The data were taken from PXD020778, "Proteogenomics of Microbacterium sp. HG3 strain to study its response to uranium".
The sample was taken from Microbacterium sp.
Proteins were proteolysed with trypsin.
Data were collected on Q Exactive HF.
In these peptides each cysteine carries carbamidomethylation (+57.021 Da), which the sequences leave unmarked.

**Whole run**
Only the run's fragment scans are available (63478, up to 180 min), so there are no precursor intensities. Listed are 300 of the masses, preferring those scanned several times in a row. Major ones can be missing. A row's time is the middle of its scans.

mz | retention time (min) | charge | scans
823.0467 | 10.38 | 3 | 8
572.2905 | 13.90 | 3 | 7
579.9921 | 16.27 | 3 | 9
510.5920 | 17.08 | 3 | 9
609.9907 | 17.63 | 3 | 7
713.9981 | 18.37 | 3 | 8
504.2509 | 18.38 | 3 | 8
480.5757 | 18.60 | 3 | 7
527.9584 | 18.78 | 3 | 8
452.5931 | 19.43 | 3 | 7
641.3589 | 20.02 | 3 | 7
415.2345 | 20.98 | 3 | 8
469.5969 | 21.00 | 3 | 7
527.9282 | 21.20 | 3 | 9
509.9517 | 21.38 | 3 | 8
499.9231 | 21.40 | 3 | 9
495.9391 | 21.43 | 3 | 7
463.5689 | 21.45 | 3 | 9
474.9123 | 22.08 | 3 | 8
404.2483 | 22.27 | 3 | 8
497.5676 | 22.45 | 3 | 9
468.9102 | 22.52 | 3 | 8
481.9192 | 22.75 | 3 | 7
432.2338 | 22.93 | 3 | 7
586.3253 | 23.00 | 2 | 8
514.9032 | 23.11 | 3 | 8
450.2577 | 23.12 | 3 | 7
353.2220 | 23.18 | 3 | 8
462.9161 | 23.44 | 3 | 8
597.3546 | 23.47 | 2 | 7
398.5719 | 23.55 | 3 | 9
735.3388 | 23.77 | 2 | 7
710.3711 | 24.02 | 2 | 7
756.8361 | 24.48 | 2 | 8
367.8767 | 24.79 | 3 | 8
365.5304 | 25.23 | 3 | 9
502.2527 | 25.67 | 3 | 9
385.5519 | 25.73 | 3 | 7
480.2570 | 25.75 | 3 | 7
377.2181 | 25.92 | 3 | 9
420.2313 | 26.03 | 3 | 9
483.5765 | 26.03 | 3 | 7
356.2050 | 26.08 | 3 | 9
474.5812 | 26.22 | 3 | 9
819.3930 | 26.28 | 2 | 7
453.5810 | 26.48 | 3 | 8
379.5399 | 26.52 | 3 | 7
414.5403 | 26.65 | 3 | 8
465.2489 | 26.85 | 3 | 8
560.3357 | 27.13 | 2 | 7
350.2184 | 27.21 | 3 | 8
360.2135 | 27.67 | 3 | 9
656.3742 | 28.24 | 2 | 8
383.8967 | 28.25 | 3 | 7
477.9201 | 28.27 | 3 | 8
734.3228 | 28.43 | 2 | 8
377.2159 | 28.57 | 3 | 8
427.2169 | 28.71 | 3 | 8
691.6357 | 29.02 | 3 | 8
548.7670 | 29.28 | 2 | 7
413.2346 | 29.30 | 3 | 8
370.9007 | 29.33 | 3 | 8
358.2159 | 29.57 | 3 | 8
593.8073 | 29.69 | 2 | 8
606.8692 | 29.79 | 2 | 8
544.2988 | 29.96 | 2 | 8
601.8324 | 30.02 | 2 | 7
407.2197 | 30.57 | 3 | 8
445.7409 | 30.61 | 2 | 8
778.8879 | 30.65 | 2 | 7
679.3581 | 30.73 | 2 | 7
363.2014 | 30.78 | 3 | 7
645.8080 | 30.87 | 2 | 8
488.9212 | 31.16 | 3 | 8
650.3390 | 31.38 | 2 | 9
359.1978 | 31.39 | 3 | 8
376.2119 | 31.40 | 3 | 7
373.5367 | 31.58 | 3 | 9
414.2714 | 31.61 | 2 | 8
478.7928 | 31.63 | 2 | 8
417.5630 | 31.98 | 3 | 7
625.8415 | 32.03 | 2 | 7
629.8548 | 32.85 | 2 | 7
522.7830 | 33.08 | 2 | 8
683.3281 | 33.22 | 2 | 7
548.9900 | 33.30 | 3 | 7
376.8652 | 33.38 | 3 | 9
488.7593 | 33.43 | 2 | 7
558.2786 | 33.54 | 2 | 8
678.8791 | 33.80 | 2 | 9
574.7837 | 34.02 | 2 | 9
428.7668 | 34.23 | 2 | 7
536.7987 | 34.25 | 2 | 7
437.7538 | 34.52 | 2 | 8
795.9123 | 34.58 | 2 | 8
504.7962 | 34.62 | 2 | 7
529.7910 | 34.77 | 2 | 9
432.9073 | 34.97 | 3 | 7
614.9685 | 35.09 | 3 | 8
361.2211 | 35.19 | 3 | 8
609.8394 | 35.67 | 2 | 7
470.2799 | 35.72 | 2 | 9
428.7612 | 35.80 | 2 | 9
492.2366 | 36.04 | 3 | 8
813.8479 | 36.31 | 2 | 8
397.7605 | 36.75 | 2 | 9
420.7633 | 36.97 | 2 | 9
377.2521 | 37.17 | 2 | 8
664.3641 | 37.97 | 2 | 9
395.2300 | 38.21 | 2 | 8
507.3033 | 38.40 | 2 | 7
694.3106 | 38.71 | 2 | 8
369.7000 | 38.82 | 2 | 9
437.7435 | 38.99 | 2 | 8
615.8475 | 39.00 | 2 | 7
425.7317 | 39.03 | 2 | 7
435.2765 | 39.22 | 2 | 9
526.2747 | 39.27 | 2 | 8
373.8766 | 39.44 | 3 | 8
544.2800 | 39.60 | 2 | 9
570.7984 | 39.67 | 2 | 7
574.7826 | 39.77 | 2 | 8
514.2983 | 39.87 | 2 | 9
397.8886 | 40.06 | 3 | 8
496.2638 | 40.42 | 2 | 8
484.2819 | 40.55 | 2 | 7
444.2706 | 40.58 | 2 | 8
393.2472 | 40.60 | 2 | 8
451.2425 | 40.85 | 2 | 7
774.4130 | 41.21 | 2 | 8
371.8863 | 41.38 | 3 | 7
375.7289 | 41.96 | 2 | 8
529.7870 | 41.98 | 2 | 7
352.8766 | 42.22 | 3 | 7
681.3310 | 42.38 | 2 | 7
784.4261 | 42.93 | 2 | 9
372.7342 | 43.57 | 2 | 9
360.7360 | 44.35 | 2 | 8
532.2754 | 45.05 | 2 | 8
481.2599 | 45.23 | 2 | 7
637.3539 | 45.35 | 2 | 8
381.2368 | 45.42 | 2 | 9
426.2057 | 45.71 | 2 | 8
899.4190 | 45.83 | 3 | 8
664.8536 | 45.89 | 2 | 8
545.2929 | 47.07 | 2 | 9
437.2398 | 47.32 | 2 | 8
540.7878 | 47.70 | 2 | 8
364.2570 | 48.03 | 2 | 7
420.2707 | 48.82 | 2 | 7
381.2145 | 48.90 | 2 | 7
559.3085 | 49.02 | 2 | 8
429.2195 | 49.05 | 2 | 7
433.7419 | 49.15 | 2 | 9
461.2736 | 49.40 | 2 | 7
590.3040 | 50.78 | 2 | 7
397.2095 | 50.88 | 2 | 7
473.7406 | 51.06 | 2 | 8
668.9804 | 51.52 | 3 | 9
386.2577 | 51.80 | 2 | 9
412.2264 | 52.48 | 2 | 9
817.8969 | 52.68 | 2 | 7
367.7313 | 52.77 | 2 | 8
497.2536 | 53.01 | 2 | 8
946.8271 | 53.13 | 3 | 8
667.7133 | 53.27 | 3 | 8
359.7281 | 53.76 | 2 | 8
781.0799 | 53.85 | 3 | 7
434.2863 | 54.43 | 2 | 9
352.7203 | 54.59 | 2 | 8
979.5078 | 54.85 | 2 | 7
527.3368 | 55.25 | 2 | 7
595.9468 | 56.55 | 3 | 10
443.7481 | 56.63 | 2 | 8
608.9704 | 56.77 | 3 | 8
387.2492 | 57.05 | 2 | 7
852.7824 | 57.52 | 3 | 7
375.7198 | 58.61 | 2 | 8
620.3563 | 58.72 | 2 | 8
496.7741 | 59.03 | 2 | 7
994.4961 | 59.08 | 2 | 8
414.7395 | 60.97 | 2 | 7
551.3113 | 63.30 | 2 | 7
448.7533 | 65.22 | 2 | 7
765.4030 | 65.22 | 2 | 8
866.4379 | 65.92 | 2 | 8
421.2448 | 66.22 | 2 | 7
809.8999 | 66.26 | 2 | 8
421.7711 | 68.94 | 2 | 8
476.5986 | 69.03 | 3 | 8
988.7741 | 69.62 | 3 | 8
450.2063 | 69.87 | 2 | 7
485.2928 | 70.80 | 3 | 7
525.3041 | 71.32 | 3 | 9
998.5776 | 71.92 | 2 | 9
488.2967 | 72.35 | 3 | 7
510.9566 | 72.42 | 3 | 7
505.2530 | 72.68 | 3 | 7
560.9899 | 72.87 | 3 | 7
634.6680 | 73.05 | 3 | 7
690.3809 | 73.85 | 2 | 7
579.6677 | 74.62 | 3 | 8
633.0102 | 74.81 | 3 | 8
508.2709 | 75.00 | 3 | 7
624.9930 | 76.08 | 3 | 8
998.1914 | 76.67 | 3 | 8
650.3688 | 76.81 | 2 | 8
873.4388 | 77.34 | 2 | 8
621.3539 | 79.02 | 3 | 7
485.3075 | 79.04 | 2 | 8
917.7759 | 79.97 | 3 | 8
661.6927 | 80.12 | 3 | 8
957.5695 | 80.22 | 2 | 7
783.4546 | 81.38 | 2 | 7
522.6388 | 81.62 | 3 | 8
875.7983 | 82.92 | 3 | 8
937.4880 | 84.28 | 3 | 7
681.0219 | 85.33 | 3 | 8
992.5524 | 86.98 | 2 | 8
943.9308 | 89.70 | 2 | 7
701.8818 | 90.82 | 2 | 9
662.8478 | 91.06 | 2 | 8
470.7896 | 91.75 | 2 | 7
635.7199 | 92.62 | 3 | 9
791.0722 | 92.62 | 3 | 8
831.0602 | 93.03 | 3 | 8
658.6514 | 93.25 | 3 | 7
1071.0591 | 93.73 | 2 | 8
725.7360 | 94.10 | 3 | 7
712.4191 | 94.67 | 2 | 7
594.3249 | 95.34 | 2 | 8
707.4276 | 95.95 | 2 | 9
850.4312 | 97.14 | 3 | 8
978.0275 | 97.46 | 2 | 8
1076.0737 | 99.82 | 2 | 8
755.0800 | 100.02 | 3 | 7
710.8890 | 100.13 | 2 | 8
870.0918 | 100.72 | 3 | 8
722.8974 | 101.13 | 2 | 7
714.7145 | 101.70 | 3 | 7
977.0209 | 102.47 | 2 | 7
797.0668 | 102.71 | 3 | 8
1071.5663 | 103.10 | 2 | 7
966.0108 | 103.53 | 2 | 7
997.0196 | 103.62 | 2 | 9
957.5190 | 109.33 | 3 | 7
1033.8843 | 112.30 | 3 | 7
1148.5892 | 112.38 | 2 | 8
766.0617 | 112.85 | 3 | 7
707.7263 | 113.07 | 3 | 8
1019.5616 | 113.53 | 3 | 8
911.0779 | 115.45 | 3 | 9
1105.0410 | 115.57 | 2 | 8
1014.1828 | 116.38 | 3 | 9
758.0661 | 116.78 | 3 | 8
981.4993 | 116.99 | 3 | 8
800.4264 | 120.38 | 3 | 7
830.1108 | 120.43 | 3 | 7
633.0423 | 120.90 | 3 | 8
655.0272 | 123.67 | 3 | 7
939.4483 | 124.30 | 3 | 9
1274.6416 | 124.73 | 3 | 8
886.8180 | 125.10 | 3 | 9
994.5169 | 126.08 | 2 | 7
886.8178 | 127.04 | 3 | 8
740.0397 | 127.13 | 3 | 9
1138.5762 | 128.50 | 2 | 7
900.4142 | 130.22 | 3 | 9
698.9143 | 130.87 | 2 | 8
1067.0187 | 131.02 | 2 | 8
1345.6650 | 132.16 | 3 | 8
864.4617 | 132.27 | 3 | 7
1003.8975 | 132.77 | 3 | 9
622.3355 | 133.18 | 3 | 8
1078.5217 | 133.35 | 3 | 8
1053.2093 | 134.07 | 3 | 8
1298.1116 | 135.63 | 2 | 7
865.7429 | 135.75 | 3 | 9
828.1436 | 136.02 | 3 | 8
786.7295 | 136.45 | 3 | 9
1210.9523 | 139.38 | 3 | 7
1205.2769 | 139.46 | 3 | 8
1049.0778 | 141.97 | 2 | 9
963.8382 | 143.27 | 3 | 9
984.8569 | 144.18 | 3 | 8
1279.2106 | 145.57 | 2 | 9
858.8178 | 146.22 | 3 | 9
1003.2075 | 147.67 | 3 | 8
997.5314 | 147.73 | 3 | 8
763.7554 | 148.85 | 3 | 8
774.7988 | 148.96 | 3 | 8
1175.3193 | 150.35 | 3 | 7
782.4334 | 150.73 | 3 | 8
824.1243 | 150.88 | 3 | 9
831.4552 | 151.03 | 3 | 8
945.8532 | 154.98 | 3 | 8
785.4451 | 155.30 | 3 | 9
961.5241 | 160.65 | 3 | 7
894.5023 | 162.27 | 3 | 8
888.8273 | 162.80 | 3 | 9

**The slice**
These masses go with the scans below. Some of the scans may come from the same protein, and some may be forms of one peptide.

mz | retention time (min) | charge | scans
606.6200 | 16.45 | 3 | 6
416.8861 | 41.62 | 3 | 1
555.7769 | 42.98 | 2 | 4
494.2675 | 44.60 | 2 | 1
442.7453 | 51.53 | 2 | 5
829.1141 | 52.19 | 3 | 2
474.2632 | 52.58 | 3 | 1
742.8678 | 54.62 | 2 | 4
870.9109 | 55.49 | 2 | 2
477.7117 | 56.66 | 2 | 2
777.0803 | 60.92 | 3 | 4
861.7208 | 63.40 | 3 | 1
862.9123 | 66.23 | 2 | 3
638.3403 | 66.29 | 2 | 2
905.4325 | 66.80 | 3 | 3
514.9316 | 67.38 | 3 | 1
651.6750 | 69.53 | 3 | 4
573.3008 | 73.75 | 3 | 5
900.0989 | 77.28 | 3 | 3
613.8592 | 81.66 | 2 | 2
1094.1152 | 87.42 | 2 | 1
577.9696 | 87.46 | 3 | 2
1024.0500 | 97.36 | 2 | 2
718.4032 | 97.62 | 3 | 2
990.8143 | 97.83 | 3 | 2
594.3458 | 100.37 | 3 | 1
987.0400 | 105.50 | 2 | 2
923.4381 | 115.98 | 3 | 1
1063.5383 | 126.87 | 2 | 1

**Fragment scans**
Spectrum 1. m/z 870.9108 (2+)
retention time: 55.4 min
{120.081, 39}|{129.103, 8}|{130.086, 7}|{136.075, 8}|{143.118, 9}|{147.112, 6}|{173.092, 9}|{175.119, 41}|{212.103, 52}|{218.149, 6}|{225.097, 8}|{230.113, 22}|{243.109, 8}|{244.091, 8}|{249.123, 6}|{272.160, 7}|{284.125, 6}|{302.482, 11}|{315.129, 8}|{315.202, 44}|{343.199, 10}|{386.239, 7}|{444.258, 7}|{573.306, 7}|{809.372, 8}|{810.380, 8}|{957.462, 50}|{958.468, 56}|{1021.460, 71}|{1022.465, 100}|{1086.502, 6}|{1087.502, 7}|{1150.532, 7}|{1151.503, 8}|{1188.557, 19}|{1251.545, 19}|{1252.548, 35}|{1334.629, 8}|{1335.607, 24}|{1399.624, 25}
Candidate: ATGLFTEPDASETM[Oxidation]VR (0.90)
Matched peaks:
- 120.081: Imm-F
- 173.092: b2
- 175.119: y1
- 212.103: b3-18
- 230.113: b3
- 272.160: int. TGL
- 284.125: int. PDA
- 315.202: a4
- 343.199: b4
- 573.306: b6-18
- 809.372: y7
- 810.380: y7 13C
- 957.462: y9-64
- 958.468: y9-64 13C
- 1021.460: y9
- 1086.502: y10-64
- 1087.502: y10-64 13C
- 1251.545: y11

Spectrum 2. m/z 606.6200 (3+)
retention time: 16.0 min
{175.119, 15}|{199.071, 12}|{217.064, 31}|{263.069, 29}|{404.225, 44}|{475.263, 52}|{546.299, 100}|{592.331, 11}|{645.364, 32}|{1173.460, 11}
Candidate: M[Oxidation]DQDEPRGEVVAAGATR (0.90)
Matched peaks:
- 175.119: y1
- 199.071: b2-64
- 263.069: b2
- 404.225: y4
- 475.263: y5
- 546.299: y6
- 592.331: y12^2+
- 645.364: y7

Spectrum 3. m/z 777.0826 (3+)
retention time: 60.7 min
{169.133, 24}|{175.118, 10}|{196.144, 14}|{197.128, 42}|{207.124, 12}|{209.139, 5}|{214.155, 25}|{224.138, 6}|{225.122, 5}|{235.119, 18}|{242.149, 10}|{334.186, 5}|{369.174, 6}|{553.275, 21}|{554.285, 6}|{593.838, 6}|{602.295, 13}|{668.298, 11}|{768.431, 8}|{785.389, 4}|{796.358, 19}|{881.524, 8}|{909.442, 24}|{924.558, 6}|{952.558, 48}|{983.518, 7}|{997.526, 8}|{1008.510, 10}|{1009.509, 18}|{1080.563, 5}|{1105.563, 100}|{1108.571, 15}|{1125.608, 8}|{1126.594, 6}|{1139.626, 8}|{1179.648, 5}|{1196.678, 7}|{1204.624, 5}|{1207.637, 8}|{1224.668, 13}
Candidate: QLGSLNREQVVPVIQDTYNR (0.40); else QLGSINREQVVPVIQDTYNR (0.40); else QLGSLNREQVVPVLQDTYNR (0.15)
Matched peaks for the leading candidate:
- 169.133: int. VP-28
- 175.118: y1
- 197.128: int. VP
- 214.155: a2
- 224.138: b2-18
- 225.122: b2-17
- 242.149: b2
- 369.174: b4-17
- 553.275: y4
- 668.298: y5
- 796.358: y6
- 909.442: y7
- 1008.510: y8
- 1009.509: b9-17
- 1105.563: y9
- 1108.571: b10-17
- 1125.608: b10
- 1196.678: a11
- 1204.624: y10
- 1207.637: b11-17
- 1224.668: b11
Probably co-isolated: NLRDVAVLAPHVYS (2+), giving y5 602.295, b7 768.431, b8 881.524, b9 952.558

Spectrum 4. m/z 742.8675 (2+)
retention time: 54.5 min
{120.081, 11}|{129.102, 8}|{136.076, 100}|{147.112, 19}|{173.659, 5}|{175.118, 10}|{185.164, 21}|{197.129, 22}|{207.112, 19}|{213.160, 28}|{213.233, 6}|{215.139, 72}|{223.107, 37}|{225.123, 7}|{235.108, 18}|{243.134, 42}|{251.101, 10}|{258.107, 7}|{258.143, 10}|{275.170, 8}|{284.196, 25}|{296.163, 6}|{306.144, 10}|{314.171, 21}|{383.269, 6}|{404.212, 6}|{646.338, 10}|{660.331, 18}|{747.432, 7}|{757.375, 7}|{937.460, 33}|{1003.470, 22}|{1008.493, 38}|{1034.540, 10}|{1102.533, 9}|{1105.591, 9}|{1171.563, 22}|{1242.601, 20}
Candidate: ELAYAYQLEEQK (0.99)
Matched peaks:
- 129.102: y1-18
- 136.076: Imm-Y
- 147.112: y1
- 207.112: int. AY-28
- 215.139: a2
- 225.123: b2-18
- 235.108: int. AY
- 243.134: b2
- 258.107: int. EQ
- 258.143: y2-17
- 275.170: y2
- 296.163: b3-18
- 306.144: int. AYA
- 314.171: b3
- 404.212: y3
- 646.338: y5
- 757.375: y6-17
- 937.460: y7
- 1008.493: y8
- 1171.563: y9
- 1242.601: y10

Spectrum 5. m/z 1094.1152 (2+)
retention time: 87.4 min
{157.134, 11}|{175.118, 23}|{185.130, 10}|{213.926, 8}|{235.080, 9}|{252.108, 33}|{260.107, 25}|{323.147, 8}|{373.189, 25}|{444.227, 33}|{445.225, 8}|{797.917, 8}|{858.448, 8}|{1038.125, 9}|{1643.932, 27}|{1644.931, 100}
Candidate: MQLAVPGIHNAINAAGAVAVLR selected as M+1 (0.50); else another sequence or form (0.50)
Matched peaks:
- 175.118: y1
- 260.107: b2
- 323.147: int. HNA
- 373.189: b3
- 444.227: b4
- 1643.932: y17
- 1644.931: y17 13C

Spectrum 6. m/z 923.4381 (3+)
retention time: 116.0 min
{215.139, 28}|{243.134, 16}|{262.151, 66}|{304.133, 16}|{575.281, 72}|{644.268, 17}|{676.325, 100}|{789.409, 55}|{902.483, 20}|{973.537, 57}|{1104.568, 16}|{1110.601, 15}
Candidate: SSPSSSFPEIVCVGETMALITPTDSR (0.90)
Matched peaks:
- 215.139: int. IT
- 243.134: int. EI
- 262.151: y2
- 304.133: int. TMA
- 575.281: y5
- 676.325: y6
- 789.409: y7
- 902.483: y8
- 973.537: y9
- 1104.568: y10

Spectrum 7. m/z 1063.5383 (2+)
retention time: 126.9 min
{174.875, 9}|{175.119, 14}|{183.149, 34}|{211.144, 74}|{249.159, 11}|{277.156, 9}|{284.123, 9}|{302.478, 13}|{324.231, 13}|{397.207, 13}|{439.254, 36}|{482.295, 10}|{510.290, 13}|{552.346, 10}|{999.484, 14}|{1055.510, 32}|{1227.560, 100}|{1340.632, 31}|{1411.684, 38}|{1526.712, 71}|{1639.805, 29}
Candidate: YLPLIDAIGDAELEQFYR (0.90)
Matched peaks:
- 175.119: y1
- 183.149: int. LP-28
- 211.144: int. LP
- 249.159: a2
- 277.156: b2
- 439.254: int. PLID
- 510.290: int. PLIDA
- 1055.510: y8
- 1227.560: y10
- 1340.632: y11
- 1411.684: y12
- 1526.712: y13
- 1639.805: y14

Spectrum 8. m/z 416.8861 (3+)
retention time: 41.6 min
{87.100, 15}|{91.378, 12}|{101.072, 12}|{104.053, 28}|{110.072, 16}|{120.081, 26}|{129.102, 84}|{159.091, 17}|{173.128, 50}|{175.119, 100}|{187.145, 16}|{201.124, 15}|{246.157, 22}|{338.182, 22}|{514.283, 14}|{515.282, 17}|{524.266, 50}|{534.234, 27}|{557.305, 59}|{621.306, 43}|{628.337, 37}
Candidate: ATRLDAPWYR (0.99)
Matched peaks:
- 159.091: Imm-W
- 175.119: y1
- 338.182: y2
- 524.266: y3
- 557.305: b5
- 621.306: y4
- 628.337: b6

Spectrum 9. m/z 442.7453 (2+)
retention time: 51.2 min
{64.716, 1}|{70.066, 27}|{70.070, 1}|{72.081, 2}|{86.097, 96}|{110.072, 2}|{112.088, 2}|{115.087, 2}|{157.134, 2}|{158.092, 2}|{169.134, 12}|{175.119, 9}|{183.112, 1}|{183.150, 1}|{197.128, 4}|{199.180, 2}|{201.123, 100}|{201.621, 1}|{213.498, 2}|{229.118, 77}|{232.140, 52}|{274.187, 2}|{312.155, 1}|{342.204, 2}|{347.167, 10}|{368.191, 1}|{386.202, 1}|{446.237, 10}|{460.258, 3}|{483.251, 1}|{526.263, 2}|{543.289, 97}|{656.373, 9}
Candidate: DLLPVDGR (0.99)
Matched peaks:
- 70.066: Imm-P
- 72.081: Imm-V
- 86.097: Imm-L/I
- 112.088: Imm-R-17
- 158.092: y1-17
- 169.134: int. PV-28
- 175.119: y1
- 197.128: int. PV
- 201.123: a2
- 229.118: b2
- 232.140: y2
- 312.155: int. PVD
- 342.204: b3
- 347.167: y3
- 446.237: y4
- 526.263: y5-17
- 543.289: y5
- 656.373: y6

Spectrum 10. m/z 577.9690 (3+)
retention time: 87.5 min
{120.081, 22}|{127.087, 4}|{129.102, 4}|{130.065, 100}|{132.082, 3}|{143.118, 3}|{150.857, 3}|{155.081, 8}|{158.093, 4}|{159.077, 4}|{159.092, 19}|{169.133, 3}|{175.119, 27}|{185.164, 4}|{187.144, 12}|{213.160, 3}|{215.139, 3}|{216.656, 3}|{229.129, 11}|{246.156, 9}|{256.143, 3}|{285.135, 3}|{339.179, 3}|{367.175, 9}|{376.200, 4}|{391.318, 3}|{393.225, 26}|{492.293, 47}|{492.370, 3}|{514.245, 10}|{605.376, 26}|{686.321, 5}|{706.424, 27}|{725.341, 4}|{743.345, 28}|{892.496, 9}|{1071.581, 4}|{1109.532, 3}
Candidate: TGAHFTAGPWTLVFAR (0.99)
Matched peaks:
- 120.081: Imm-F
- 127.087: int. GP-28
- 155.081: int. GP
- 158.093: y1-17
- 159.077: b2
- 159.092: Imm-W
- 175.119: y1
- 185.164: int. LV-28
- 187.144: int. TL-28
- 213.160: int. LV
- 215.139: int. TL
- 229.129: y2-17
- 246.156: y2
- 285.135: int. HF
- 339.179: a4
- 367.175: b4
- 376.200: y3-17
- 393.225: y3
- 492.293: y4
- 514.245: b5
- 605.376: y5
- 686.321: b7
- 706.424: y6
- 725.341: b8-18
- 743.345: b8
- 892.496: y7
- 1109.532: b11-18

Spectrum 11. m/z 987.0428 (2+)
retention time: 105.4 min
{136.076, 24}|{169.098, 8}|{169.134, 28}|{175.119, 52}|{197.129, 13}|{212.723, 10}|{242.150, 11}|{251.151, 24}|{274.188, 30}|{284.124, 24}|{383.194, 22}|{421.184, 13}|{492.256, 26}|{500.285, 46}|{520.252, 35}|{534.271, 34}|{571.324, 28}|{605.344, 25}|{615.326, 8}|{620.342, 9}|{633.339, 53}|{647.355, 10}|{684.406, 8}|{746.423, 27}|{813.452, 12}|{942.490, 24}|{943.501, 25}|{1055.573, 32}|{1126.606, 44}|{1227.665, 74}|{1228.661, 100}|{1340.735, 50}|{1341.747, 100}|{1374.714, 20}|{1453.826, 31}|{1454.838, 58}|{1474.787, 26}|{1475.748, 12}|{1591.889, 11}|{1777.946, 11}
Candidate: VPADHLITALEELAPEVR (0.99)
Matched peaks:
- 169.098: int. PA
- 169.134: a2
- 175.119: y1
- 197.129: b2
- 251.151: int. HL
- 274.188: y2
- 284.124: int. PAD
- 383.194: b4
- 421.184: int. PADH
- 492.256: a5
- 500.285: y4
- 520.252: b5
- 534.271: int. PADHL
- 571.324: y5
- 605.344: a6
- 615.326: b6-18
- 633.339: b6
- 647.355: int. PADHLI
- 684.406: y6
- 746.423: b7
- 813.452: y7
- 942.490: y8
- 943.501: y8 13C
- 1055.573: y9
- 1126.606: y10
- 1227.665: y11
- 1228.661: y11 13C
- 1340.735: y12
- 1453.826: y13

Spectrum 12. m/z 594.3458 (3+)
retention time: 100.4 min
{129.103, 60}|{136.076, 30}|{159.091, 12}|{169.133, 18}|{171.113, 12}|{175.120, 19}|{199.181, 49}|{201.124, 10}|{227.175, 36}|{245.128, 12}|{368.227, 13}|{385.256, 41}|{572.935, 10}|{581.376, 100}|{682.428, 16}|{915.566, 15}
Candidate: ILVETDAPFLTPVPLR (0.90)
Matched peaks:
- 175.120: y1
- 199.181: a2
- 227.175: b2
- 245.128: int. PF
- 368.227: y3-17
- 385.256: y3
- 581.376: y5
- 682.428: y6

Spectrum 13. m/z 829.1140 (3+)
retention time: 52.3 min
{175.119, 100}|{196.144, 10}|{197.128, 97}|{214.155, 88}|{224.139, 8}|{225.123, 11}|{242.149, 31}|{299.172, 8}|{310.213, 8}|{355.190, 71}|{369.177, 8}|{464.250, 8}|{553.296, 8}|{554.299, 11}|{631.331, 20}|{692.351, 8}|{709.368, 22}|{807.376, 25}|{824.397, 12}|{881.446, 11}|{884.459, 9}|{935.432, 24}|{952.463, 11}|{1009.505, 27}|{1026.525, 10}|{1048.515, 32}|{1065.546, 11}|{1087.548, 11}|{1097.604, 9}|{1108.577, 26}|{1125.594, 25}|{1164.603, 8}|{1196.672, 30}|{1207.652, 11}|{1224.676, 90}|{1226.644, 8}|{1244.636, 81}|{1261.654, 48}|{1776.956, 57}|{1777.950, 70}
Candidate: QLGSLNREQVVPVIQDTYNRR (0.40); else QLGSINREQVVPVIQDTYNRR (0.40); else QLGSLNREQVVPVLQDTYNRR (0.15)
Matched peaks for the leading candidate:
- 175.119: y1
- 197.128: int. VP
- 214.155: a2
- 224.139: b2-18
- 225.123: b2-17
- 242.149: b2
- 299.172: b3
- 310.213: int. PVI
- 355.190: y5^2+
- 369.177: b4-17
- 553.296: int. PVIQD
- 554.299: b10-18^2+
- 631.331: y10^2+
- 692.351: y5-17
- 709.368: y5
- 807.376: y6-17
- 824.397: y6
- 881.446: b8-17
- 935.432: y7-17
- 952.463: y7
- 1009.505: b9-17
- 1026.525: b9
- 1048.515: y8-17
- 1065.546: y8
- 1097.604: a10
- 1108.577: b10-17
- 1125.594: b10
- 1164.603: y9
- 1196.672: a11
- 1207.652: b11-17
- 1224.676: b11
- 1244.636: y10-17
- 1261.654: y10
- 1776.956: b16
- 1777.950: b16 13C

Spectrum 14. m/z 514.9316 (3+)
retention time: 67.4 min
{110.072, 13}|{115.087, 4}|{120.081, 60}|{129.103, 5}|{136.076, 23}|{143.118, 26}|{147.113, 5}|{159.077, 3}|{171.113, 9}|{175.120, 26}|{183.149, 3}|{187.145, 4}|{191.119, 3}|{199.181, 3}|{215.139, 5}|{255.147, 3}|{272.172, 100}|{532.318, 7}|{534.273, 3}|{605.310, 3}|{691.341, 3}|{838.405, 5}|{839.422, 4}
Candidate: VGKDFSGFVAFDPR selected as M+1 (0.90)
Matched peaks:
- 120.081: Imm-F
- 129.103: a2
- 143.118: int. VA-28
- 171.113: int. VA
- 175.120: y1
- 255.147: y2-17
- 272.172: y2
- 534.273: y4
- 605.310: y5
- 691.341: b7
- 838.405: b8

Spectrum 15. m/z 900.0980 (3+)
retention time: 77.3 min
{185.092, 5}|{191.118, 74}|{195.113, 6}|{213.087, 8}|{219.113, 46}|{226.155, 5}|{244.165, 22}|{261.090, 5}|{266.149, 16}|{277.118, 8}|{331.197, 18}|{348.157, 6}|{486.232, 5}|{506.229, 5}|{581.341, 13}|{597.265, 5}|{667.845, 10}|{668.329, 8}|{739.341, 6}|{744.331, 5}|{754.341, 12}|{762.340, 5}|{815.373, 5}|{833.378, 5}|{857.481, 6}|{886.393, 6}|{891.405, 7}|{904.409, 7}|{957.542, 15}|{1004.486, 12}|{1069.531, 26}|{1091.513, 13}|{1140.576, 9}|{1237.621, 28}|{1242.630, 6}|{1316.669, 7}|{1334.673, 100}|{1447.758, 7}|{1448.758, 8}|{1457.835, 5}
Candidate: AFETGAGGAAASMELPPAPEFDHISPK (0.99)
Matched peaks:
- 185.092: int. SP
- 191.118: a2
- 195.113: int. PP
- 219.113: b2
- 226.155: y2-18
- 244.165: y2
- 261.090: int. ME
- 266.149: int. PPA
- 277.118: int. FE
- 331.197: y3
- 348.157: b3
- 506.229: b5
- 581.341: y5
- 667.845: y12^2+
- 739.341: int. PEFDHI
- 744.331: b9-18
- 762.340: b9
- 815.373: b10-18
- 833.378: b10
- 904.409: b11
- 1004.486: y19^2+
- 1069.531: y9
- 1140.576: y10
- 1237.621: y11
- 1316.669: y12-18
- 1334.673: y12
- 1447.758: y13
- 1448.758: y13 13C

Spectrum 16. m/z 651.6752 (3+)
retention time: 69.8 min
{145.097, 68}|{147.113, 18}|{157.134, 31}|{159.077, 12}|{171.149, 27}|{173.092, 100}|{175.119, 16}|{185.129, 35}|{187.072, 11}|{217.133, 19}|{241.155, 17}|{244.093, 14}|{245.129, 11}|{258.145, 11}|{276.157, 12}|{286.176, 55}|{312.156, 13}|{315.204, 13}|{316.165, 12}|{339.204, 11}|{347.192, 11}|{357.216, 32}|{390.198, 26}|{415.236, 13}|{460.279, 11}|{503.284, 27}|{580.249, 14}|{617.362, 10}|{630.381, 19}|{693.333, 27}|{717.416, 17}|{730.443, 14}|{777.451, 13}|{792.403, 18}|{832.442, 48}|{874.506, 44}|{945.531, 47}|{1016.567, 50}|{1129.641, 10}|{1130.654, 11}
Candidate: AAQHGDLVEGTPFAVIAEK (0.99)
Matched peaks:
- 147.113: y1
- 258.145: y2-18
- 276.157: y2
- 316.165: int. PFA
- 347.192: y3
- 415.236: int. PFAV
- 460.279: y4
- 580.249: b6
- 630.381: y6
- 693.333: b7
- 777.451: y7
- 792.403: b8
- 874.506: y8

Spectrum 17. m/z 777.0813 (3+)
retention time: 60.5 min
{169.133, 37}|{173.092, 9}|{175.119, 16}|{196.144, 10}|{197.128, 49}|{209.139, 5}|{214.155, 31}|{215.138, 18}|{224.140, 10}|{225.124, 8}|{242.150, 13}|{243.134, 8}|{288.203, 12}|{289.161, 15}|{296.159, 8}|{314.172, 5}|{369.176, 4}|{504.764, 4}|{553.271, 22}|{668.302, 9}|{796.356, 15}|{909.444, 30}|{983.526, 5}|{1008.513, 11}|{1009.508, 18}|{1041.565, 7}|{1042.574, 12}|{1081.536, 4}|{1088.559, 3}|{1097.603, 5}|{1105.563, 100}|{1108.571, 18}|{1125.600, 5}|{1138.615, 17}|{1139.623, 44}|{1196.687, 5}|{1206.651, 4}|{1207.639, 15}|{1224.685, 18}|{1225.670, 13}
Candidate: QLGSLNREQVVPVIQDTYNR (0.40); else QLGSINREQVVPVIQDTYNR (0.40); else QLGSLNREQVVPVLQDTYNR (0.15)
Matched peaks for the leading candidate:
- 169.133: int. VP-28
- 175.119: y1
- 197.128: int. VP
- 214.155: a2
- 224.140: b2-18
- 225.124: b2-17
- 242.150: b2
- 289.161: y2
- 369.176: b4-17
- 504.764: y8^2+
- 553.271: y4
- 668.302: y5
- 796.356: y6
- 909.444: y7
- 1008.513: y8
- 1009.508: b9-17
- 1097.603: a10
- 1105.563: y9
- 1108.571: b10-17
- 1125.600: b10
- 1206.651: b11-18
- 1207.639: b11-17
- 1224.685: b11

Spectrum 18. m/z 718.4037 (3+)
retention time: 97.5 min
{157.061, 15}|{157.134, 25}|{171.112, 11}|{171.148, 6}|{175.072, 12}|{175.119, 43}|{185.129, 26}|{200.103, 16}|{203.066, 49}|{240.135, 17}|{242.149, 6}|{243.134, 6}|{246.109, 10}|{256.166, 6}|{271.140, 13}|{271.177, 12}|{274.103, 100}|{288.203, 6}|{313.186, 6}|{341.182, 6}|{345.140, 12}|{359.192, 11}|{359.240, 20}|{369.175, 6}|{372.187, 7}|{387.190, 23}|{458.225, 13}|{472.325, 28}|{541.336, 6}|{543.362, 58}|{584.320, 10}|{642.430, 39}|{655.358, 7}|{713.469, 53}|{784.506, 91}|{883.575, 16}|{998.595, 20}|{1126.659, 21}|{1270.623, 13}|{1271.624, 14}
Candidate: SDALAQALEKQDVAAVALALR (0.99)
Matched peaks:
- 157.134: int. AL-28
- 171.112: int. VA
- 175.072: a2
- 175.119: y1
- 185.129: int. AL
- 200.103: int. AQ
- 203.066: b2
- 242.149: int. VAA
- 243.134: int. LE
- 246.109: a3
- 256.166: int. ALA
- 271.140: int. AQA
- 271.177: y2-17
- 274.103: b3
- 288.203: y2
- 313.186: int. LAQ
- 359.192: a4
- 359.240: y3
- 369.175: b4-18
- 372.187: int. KQD
- 387.190: b4
- 458.225: b5
- 472.325: y4
- 543.362: y5
- 642.430: y6
- 713.469: y7
- 784.506: y8
- 883.575: y9
- 998.595: y10
- 1126.659: y11
- 1270.623: b12
- 1271.624: b12 13C

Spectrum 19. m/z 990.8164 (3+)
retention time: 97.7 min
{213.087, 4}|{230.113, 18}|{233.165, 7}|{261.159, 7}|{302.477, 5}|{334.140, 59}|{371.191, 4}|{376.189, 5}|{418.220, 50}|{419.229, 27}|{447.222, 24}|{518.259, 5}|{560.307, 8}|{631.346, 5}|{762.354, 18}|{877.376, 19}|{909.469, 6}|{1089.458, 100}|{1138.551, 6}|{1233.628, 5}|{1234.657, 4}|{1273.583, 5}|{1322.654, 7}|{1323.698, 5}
Candidate: ADFILANDPDADRLAVAIPDDSAADGWR (0.85); else another sequence or form (0.15)
Matched peaks:
- 213.087: int. DP
- 230.113: int. SAA
- 233.165: int. FI-28
- 261.159: int. FI
- 334.140: b3
- 376.189: int. DFI
- 418.220: y3
- 419.229: a4
- 447.222: b4
- 560.307: b5
- 631.346: b6
- 762.354: y7
- 877.376: y8
- 1089.458: y10
- 1273.583: y12

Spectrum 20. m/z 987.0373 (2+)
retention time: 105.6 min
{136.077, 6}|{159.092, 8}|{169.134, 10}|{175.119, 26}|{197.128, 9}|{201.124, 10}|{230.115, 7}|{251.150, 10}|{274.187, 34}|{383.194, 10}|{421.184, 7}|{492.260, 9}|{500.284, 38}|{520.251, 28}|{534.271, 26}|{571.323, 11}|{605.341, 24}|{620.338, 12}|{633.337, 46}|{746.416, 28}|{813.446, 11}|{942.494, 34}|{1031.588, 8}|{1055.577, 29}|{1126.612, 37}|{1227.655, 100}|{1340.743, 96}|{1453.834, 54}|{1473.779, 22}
Same precursor as scan 11 and at about the same time. The peaks in common include that scan's y5, y7, y8, y9, y10, y11, y12 and y13.
Candidate: VPADHLITALEELAPEVR (0.99)
Matched peaks:
- 169.134: a2
- 175.119: y1
- 197.128: b2
- 251.150: int. HL
- 274.187: y2
- 383.194: b4
- 421.184: int. PADH
- 492.260: a5
- 500.284: y4
- 520.251: b5
- 534.271: int. PADHL
- 571.323: y5
- 605.341: a6
- 633.337: b6
- 746.416: b7
- 813.446: y7
- 942.494: y8
- 1031.588: b10
- 1055.577: y9
- 1126.612: y10
- 1227.655: y11
- 1340.743: y12
- 1453.834: y13
- 1473.779: b14

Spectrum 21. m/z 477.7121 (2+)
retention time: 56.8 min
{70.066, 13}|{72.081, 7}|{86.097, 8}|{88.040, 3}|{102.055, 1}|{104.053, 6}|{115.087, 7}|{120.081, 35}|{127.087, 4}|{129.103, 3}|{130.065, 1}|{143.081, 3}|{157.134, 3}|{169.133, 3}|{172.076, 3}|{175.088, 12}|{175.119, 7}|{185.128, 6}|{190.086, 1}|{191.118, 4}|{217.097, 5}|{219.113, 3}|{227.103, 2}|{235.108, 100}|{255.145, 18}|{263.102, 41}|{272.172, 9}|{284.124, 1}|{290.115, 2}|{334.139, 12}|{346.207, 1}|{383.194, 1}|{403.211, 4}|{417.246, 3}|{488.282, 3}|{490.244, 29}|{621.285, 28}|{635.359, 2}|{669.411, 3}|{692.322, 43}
Candidate: DFAMSMPR (0.99)
Matched peaks:
- 70.066: Imm-P
- 88.040: a1
- 104.053: Imm-M
- 120.081: Imm-F
- 175.119: y1
- 191.118: int. FA-28
- 219.113: int. FA
- 235.108: a2
- 255.145: y2-17
- 263.102: b2
- 272.172: y2
- 290.115: int. AMS
- 334.139: b3
- 403.211: y3
- 490.244: y4
- 621.285: y5
- 692.322: y6

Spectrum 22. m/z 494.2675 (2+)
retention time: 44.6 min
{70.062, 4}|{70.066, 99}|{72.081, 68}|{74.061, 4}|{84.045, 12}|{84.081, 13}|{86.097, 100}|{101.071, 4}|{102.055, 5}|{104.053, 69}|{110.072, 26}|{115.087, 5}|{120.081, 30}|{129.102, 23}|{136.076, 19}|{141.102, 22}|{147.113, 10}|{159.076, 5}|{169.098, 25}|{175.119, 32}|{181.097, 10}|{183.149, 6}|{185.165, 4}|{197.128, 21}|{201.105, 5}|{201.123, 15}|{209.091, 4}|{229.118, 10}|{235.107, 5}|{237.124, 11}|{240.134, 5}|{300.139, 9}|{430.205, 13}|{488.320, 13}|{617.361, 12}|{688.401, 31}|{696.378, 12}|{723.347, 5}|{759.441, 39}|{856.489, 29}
Candidate: MPAAEISLR (0.99)
Matched peaks:
- 70.066: Imm-P
- 84.045: Imm-E-18
- 86.097: Imm-L/I
- 102.055: Imm-E
- 104.053: Imm-M
- 141.102: int. PA-28
- 169.098: int. PA
- 175.119: y1
- 201.105: a2
- 201.123: int. IS
- 240.134: int. PAA
- 300.139: b3
- 488.320: y4
- 617.361: y5
- 688.401: y6
- 759.441: y7
- 856.489: y8

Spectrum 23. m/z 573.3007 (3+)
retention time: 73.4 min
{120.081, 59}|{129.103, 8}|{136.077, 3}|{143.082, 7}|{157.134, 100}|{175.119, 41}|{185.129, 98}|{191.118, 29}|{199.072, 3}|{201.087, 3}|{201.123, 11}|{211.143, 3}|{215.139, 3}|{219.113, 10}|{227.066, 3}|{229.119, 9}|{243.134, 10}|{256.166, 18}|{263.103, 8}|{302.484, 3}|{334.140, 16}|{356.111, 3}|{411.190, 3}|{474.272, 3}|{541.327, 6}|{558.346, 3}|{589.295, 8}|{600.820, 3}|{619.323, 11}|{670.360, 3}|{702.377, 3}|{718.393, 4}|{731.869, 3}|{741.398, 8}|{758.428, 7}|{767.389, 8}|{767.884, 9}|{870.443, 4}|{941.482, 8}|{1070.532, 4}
Candidate: no peptide assigned

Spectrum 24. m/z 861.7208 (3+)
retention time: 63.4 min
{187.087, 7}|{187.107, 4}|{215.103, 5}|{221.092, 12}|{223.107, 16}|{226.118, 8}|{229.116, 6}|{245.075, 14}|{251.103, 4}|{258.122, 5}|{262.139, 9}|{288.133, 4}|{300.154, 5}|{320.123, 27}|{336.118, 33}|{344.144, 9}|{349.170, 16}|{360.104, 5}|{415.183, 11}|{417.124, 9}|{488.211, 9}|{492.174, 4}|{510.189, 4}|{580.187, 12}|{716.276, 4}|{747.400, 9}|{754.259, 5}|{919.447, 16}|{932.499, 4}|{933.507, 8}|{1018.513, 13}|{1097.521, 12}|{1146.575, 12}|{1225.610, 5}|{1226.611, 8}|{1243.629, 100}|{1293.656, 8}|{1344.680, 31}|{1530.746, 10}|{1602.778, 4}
Candidate: SSYGDEDVEAWTPGAVGDREISDK (0.90)
Matched peaks:
- 187.107: int. DV-28
- 215.103: int. DV
- 221.092: int. YG
- 223.107: int. SY-28
- 226.118: int. PGA
- 229.116: int. VE
- 245.075: int. DE
- 251.103: int. SY
- 258.122: int. AW
- 262.139: y2
- 288.133: int. WT
- 300.154: int. VEA
- 320.123: b3-18
- 336.118: int. YGD
- 344.144: int. EDV
- 349.170: y3
- 360.104: int. DED
- 415.183: int. DVEA
- 417.124: int. GDED
- 488.211: int. EAWT
- 492.174: b5-18
- 510.189: b5
- 747.400: y6
- 754.259: b7
- 919.447: y8
- 1018.513: y9
- 1146.575: y11
- 1225.610: y12-18
- 1226.611: y12-17
- 1243.629: y12
- 1344.680: y13
- 1530.746: y14

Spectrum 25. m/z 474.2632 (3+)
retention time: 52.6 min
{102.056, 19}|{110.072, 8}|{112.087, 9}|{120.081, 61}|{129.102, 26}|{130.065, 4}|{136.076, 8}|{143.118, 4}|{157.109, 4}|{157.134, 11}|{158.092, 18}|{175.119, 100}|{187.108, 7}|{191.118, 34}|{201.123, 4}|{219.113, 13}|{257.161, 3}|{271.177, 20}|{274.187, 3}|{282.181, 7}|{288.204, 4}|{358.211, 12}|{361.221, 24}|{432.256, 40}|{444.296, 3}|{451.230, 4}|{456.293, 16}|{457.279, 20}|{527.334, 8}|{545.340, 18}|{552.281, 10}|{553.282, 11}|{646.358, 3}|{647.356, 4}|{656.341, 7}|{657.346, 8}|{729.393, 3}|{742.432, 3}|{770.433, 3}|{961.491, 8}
Candidate: AFIKDATELASVR (0.99)
Matched peaks:
- 102.056: Imm-E
- 112.087: Imm-R-17
- 120.081: Imm-F
- 157.109: y1-18
- 158.092: y1-17
- 175.119: y1
- 187.108: int. SV
- 191.118: a2
- 219.113: b2
- 257.161: y2-17
- 274.187: y2
- 361.221: y3
- 432.256: y4
- 527.334: y5-18
- 545.340: y5
- 646.358: b6
- 729.393: b7-18
- 961.491: y9

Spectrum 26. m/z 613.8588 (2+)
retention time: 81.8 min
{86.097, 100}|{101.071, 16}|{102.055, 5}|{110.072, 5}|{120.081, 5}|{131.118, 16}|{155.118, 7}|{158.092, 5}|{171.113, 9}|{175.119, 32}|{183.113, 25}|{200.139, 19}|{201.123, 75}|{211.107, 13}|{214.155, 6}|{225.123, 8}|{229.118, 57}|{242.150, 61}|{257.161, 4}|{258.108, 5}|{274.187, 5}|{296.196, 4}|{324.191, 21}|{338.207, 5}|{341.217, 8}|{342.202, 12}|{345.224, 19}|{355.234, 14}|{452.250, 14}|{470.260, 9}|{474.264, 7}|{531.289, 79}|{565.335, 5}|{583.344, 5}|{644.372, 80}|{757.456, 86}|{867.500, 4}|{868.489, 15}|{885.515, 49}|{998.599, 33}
Candidate: EVLQLLGEAVR (0.99)
Matched peaks:
- 86.097: Imm-L/I
- 101.071: Imm-Q
- 102.055: a1
- 158.092: y1-17
- 171.113: int. LG
- 175.119: y1
- 201.123: a2
- 211.107: b2-18
- 214.155: int. LQ-28
- 229.118: b2
- 242.150: int. LQ
- 257.161: y2-17
- 258.108: int. GEA
- 274.187: y2
- 324.191: b3-18
- 341.217: int. VLQ
- 342.202: b3
- 345.224: y3
- 355.234: int. LQL
- 452.250: b4-18
- 470.260: b4
- 474.264: y4
- 531.289: y5
- 565.335: b5-18
- 583.344: b5
- 644.372: y6
- 757.456: y7
- 867.500: y8-18
- 868.489: y8-17
- 885.515: y8
- 998.599: y9

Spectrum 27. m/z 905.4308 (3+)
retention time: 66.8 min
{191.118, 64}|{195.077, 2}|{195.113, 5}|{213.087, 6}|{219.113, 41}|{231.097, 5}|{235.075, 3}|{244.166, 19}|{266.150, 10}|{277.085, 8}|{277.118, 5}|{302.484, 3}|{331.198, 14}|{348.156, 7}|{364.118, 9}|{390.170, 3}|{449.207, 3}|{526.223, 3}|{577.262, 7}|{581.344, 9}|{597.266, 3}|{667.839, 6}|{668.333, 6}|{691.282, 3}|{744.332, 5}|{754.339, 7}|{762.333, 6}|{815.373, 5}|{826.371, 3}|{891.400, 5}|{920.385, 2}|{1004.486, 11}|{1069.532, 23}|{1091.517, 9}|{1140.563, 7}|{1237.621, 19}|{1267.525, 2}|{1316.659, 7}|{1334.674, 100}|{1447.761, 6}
Against scan 15, the neutral mass is about 16.00 Da heavier. Shared peaks include scan 15's y3, y5, y9, y10, y11, y12, y12^2+ and y13.
Candidate: AFETGAGGAAASM[Oxidation]ELPPAPEFDHISPK (0.99)
Matched peaks:
- 191.118: a2
- 195.113: int. PP
- 213.087: int. ET-18
- 219.113: b2
- 231.097: int. ET
- 235.075: int. SM[Oxidation]
- 244.166: y2
- 266.150: int. PPA
- 277.085: int. M[Oxidation]E
- 277.118: int. FE
- 331.198: y3
- 348.156: b3
- 364.118: int. SM[Oxidation]E
- 390.170: int. M[Oxidation]EL
- 449.207: b4
- 577.262: b6
- 581.344: y5
- 667.839: y12^2+
- 744.332: b9-18
- 815.373: b10-18
- 1069.532: y9
- 1140.563: y10
- 1237.621: y11
- 1267.525: b14
- 1316.659: y12-18
- 1334.674: y12
- 1447.761: y13

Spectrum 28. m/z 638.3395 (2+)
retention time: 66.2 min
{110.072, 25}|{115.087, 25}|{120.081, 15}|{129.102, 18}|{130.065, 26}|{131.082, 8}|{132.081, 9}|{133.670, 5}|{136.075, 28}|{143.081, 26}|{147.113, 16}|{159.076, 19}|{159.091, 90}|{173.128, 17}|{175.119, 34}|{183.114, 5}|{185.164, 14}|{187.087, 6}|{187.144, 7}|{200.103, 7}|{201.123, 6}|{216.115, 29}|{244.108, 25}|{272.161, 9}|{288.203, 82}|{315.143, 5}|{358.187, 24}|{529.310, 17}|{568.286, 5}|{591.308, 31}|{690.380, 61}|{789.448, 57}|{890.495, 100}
Candidate: AAGWTVVTSDLR (0.99)
Matched peaks:
- 115.087: a2
- 143.081: b2
- 159.091: Imm-W
- 173.128: int. TV-28
- 175.119: y1
- 183.114: int. TV-18
- 200.103: b3
- 201.123: int. TV
- 216.115: int. GW-28
- 244.108: int. GW
- 288.203: y2
- 315.143: int. AGW
- 568.286: b6-18
- 591.308: y5
- 690.380: y6
- 789.448: y7
- 890.495: y8

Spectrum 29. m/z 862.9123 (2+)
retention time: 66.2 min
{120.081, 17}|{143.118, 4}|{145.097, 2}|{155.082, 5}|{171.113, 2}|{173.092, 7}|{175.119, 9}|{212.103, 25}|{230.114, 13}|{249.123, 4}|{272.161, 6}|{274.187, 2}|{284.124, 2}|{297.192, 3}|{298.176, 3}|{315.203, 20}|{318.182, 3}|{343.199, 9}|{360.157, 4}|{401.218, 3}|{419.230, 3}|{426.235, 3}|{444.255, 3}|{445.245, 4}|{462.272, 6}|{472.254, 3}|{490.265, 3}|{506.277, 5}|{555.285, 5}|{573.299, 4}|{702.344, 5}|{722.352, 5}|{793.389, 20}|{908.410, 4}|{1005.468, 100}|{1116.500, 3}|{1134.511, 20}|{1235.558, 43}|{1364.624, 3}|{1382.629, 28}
Compared with scan 1, this peptide measures about 16.00 Da lighter. Shared peaks include scan 1's b2, b3, b4 and y1. Shifted by that mass: that scan's y7 to 793.389, y9 to 1005.468, y11 to 1235.558.
Candidate: ATGLFTEPDASETMVR (0.99)
Matched peaks:
- 120.081: Imm-F
- 143.118: int. GL-28
- 145.097: a2
- 155.082: b2-18
- 171.113: int. GL
- 173.092: b2
- 175.119: y1
- 212.103: b3-18
- 230.114: b3
- 249.123: int. FT
- 272.161: int. TGL
- 274.187: y2
- 284.124: int. PDA
- 315.203: a4
- 318.182: int. GLF
- 343.199: b4
- 419.230: int. TGLF
- 462.272: a5
- 472.254: b5-18
- 490.265: b5
- 506.277: y4
- 573.299: b6-18
- 702.344: b7-18
- 722.352: y6
- 793.389: y7
- 908.410: y8
- 1005.468: y9
- 1116.500: y10-18
- 1134.511: y10
- 1235.558: y11
- 1364.624: y12-18
- 1382.629: y12

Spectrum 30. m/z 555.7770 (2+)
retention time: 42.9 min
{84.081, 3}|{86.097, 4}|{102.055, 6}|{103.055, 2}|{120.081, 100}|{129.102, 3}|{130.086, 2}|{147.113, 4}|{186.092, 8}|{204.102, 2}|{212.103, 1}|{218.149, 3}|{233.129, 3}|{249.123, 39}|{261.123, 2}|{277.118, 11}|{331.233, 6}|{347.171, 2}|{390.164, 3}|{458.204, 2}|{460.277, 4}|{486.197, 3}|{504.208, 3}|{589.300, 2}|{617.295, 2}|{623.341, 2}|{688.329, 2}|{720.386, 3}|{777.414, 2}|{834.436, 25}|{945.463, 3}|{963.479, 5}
Candidate: FEGGPYELAK (0.99)
Matched peaks:
- 84.081: Imm-K-17
- 86.097: Imm-L/I
- 102.055: Imm-E
- 120.081: Imm-F
- 129.102: y1-18
- 130.086: y1-17
- 147.113: y1
- 212.103: int. GGP
- 218.149: y2
- 233.129: int. PY-28
- 249.123: a2
- 261.123: int. PY
- 277.118: b2
- 331.233: y3
- 390.164: int. PYE
- 460.277: y4
- 623.341: y5
- 720.386: y6
- 777.414: y7
- 834.436: y8
- 945.463: y9-18
- 963.479: y9

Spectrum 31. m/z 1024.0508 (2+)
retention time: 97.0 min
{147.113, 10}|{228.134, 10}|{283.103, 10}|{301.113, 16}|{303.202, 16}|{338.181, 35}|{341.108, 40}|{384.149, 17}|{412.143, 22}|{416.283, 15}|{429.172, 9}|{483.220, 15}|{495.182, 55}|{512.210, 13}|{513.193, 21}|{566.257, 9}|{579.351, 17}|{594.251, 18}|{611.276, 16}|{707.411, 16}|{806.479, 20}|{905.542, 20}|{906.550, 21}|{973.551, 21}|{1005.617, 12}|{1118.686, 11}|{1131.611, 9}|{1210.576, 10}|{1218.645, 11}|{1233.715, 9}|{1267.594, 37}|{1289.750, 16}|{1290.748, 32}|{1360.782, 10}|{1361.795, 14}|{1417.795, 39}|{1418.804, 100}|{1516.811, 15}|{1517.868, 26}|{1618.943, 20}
Candidate: unassigned
Seems to contain ions of: QGDGATVGAGDLVVVQYLGVK (2+), giving y1 147.113, b3 301.113, y3 303.202, b5 429.172, y5 579.351, y6 707.411, y7 806.479, y8 905.542, y12 1289.750, y13 1360.782

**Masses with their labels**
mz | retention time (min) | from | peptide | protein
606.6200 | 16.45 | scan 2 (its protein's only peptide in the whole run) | M[Oxidation]DQDEPRGEVVAAGATR | secE (rests on one peptide)
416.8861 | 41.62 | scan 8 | ATRLDAPWYR | -
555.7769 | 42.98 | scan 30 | FEGGPYELAK | -
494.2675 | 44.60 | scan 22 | MPAAEISLR | TetR/AcrR family transcriptional regulator (A0AAJ5VAG2)
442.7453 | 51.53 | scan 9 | DLLPVDGR | -
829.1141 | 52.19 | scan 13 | QLGSLNREQVVPVIQDTYNRR (I or L uncertain) | DNA helicase (A0ACD4B6D4)
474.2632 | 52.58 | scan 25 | AFIKDATELASVR | -
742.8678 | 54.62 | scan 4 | ELAYAYQLEEQK | -
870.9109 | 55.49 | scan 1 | ATGLFTEPDASETM[Oxidation]VR | a variant or close relative of tRNA (Adenine-N1)-methyltransferase (A0ACD4BB60)
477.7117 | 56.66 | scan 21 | DFAMSMPR | tRNA (Adenine-N1)-methyltransferase (A0ACD4BB60)
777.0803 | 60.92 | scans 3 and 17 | QLGSLNREQVVPVIQDTYNR (I or L uncertain) | DNA helicase (A0ACD4B6D4)
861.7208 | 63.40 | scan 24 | SSYGDEDVEAWTPGAVGDREISDK | tRNA (Adenine-N1)-methyltransferase (A0ACD4BB60)
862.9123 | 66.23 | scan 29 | ATGLFTEPDASETMVR | a variant or close relative of tRNA (Adenine-N1)-methyltransferase (A0ACD4BB60)
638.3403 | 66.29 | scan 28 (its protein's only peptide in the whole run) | AAGWTVVTSDLR | Short-chain dehydrogenase (A0A4Y4BCL9) (rests on one peptide)
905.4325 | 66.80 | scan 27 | AFETGAGGAAASM[Oxidation]ELPPAPEFDHISPK | -
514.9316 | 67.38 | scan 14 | VGKDFSGFVAFDPR selected as M+1 | -
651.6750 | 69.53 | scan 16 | AAQHGDLVEGTPFAVIAEK | -
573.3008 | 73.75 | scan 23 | no label | -
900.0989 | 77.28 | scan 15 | AFETGAGGAAASMELPPAPEFDHISPK | -
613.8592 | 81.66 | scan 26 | EVLQLLGEAVR | -
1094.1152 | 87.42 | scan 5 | MQLAVPGIHNAINAAGAVAVLR selected as M+1 (uncertain) | -
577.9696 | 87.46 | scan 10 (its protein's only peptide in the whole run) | TGAHFTAGPWTLVFAR | FHA domain-containing protein (A0AAJ5VA24) (rests on one peptide)
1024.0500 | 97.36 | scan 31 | no label | -
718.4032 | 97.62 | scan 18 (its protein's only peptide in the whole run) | SDALAQALEKQDVAAVALALR | Dehydrogenase (A0ACD4B4B5) (rests on one peptide)
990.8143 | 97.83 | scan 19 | ADFILANDPDADRLAVAIPDDSAADGWR | -
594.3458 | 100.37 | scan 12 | ILVETDAPFLTPVPLR | TatD family hydrolase (A0AAJ5SHN1)
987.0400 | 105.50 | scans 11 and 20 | VPADHLITALEELAPEVR | -
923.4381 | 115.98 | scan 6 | SSPSSSFPEIVCVGETMALITPTDSR | -
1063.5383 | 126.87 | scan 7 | YLPLIDAIGDAELEQFYR | -

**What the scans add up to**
- Scans 1, 21, 24 and 29: 3 peptides of tRNA (Adenine-N1)-methyltransferase (NMQ05_09180, A0ACD4BB60, Microbacterium maritypicum) or of its close relatives.
- Scans 3, 13 and 17: 2 peptides of DNA helicase (NMQ05_00105, A0ACD4B6D4, Microbacterium maritypicum). These scans cover residues 42-62 of its 166 residues.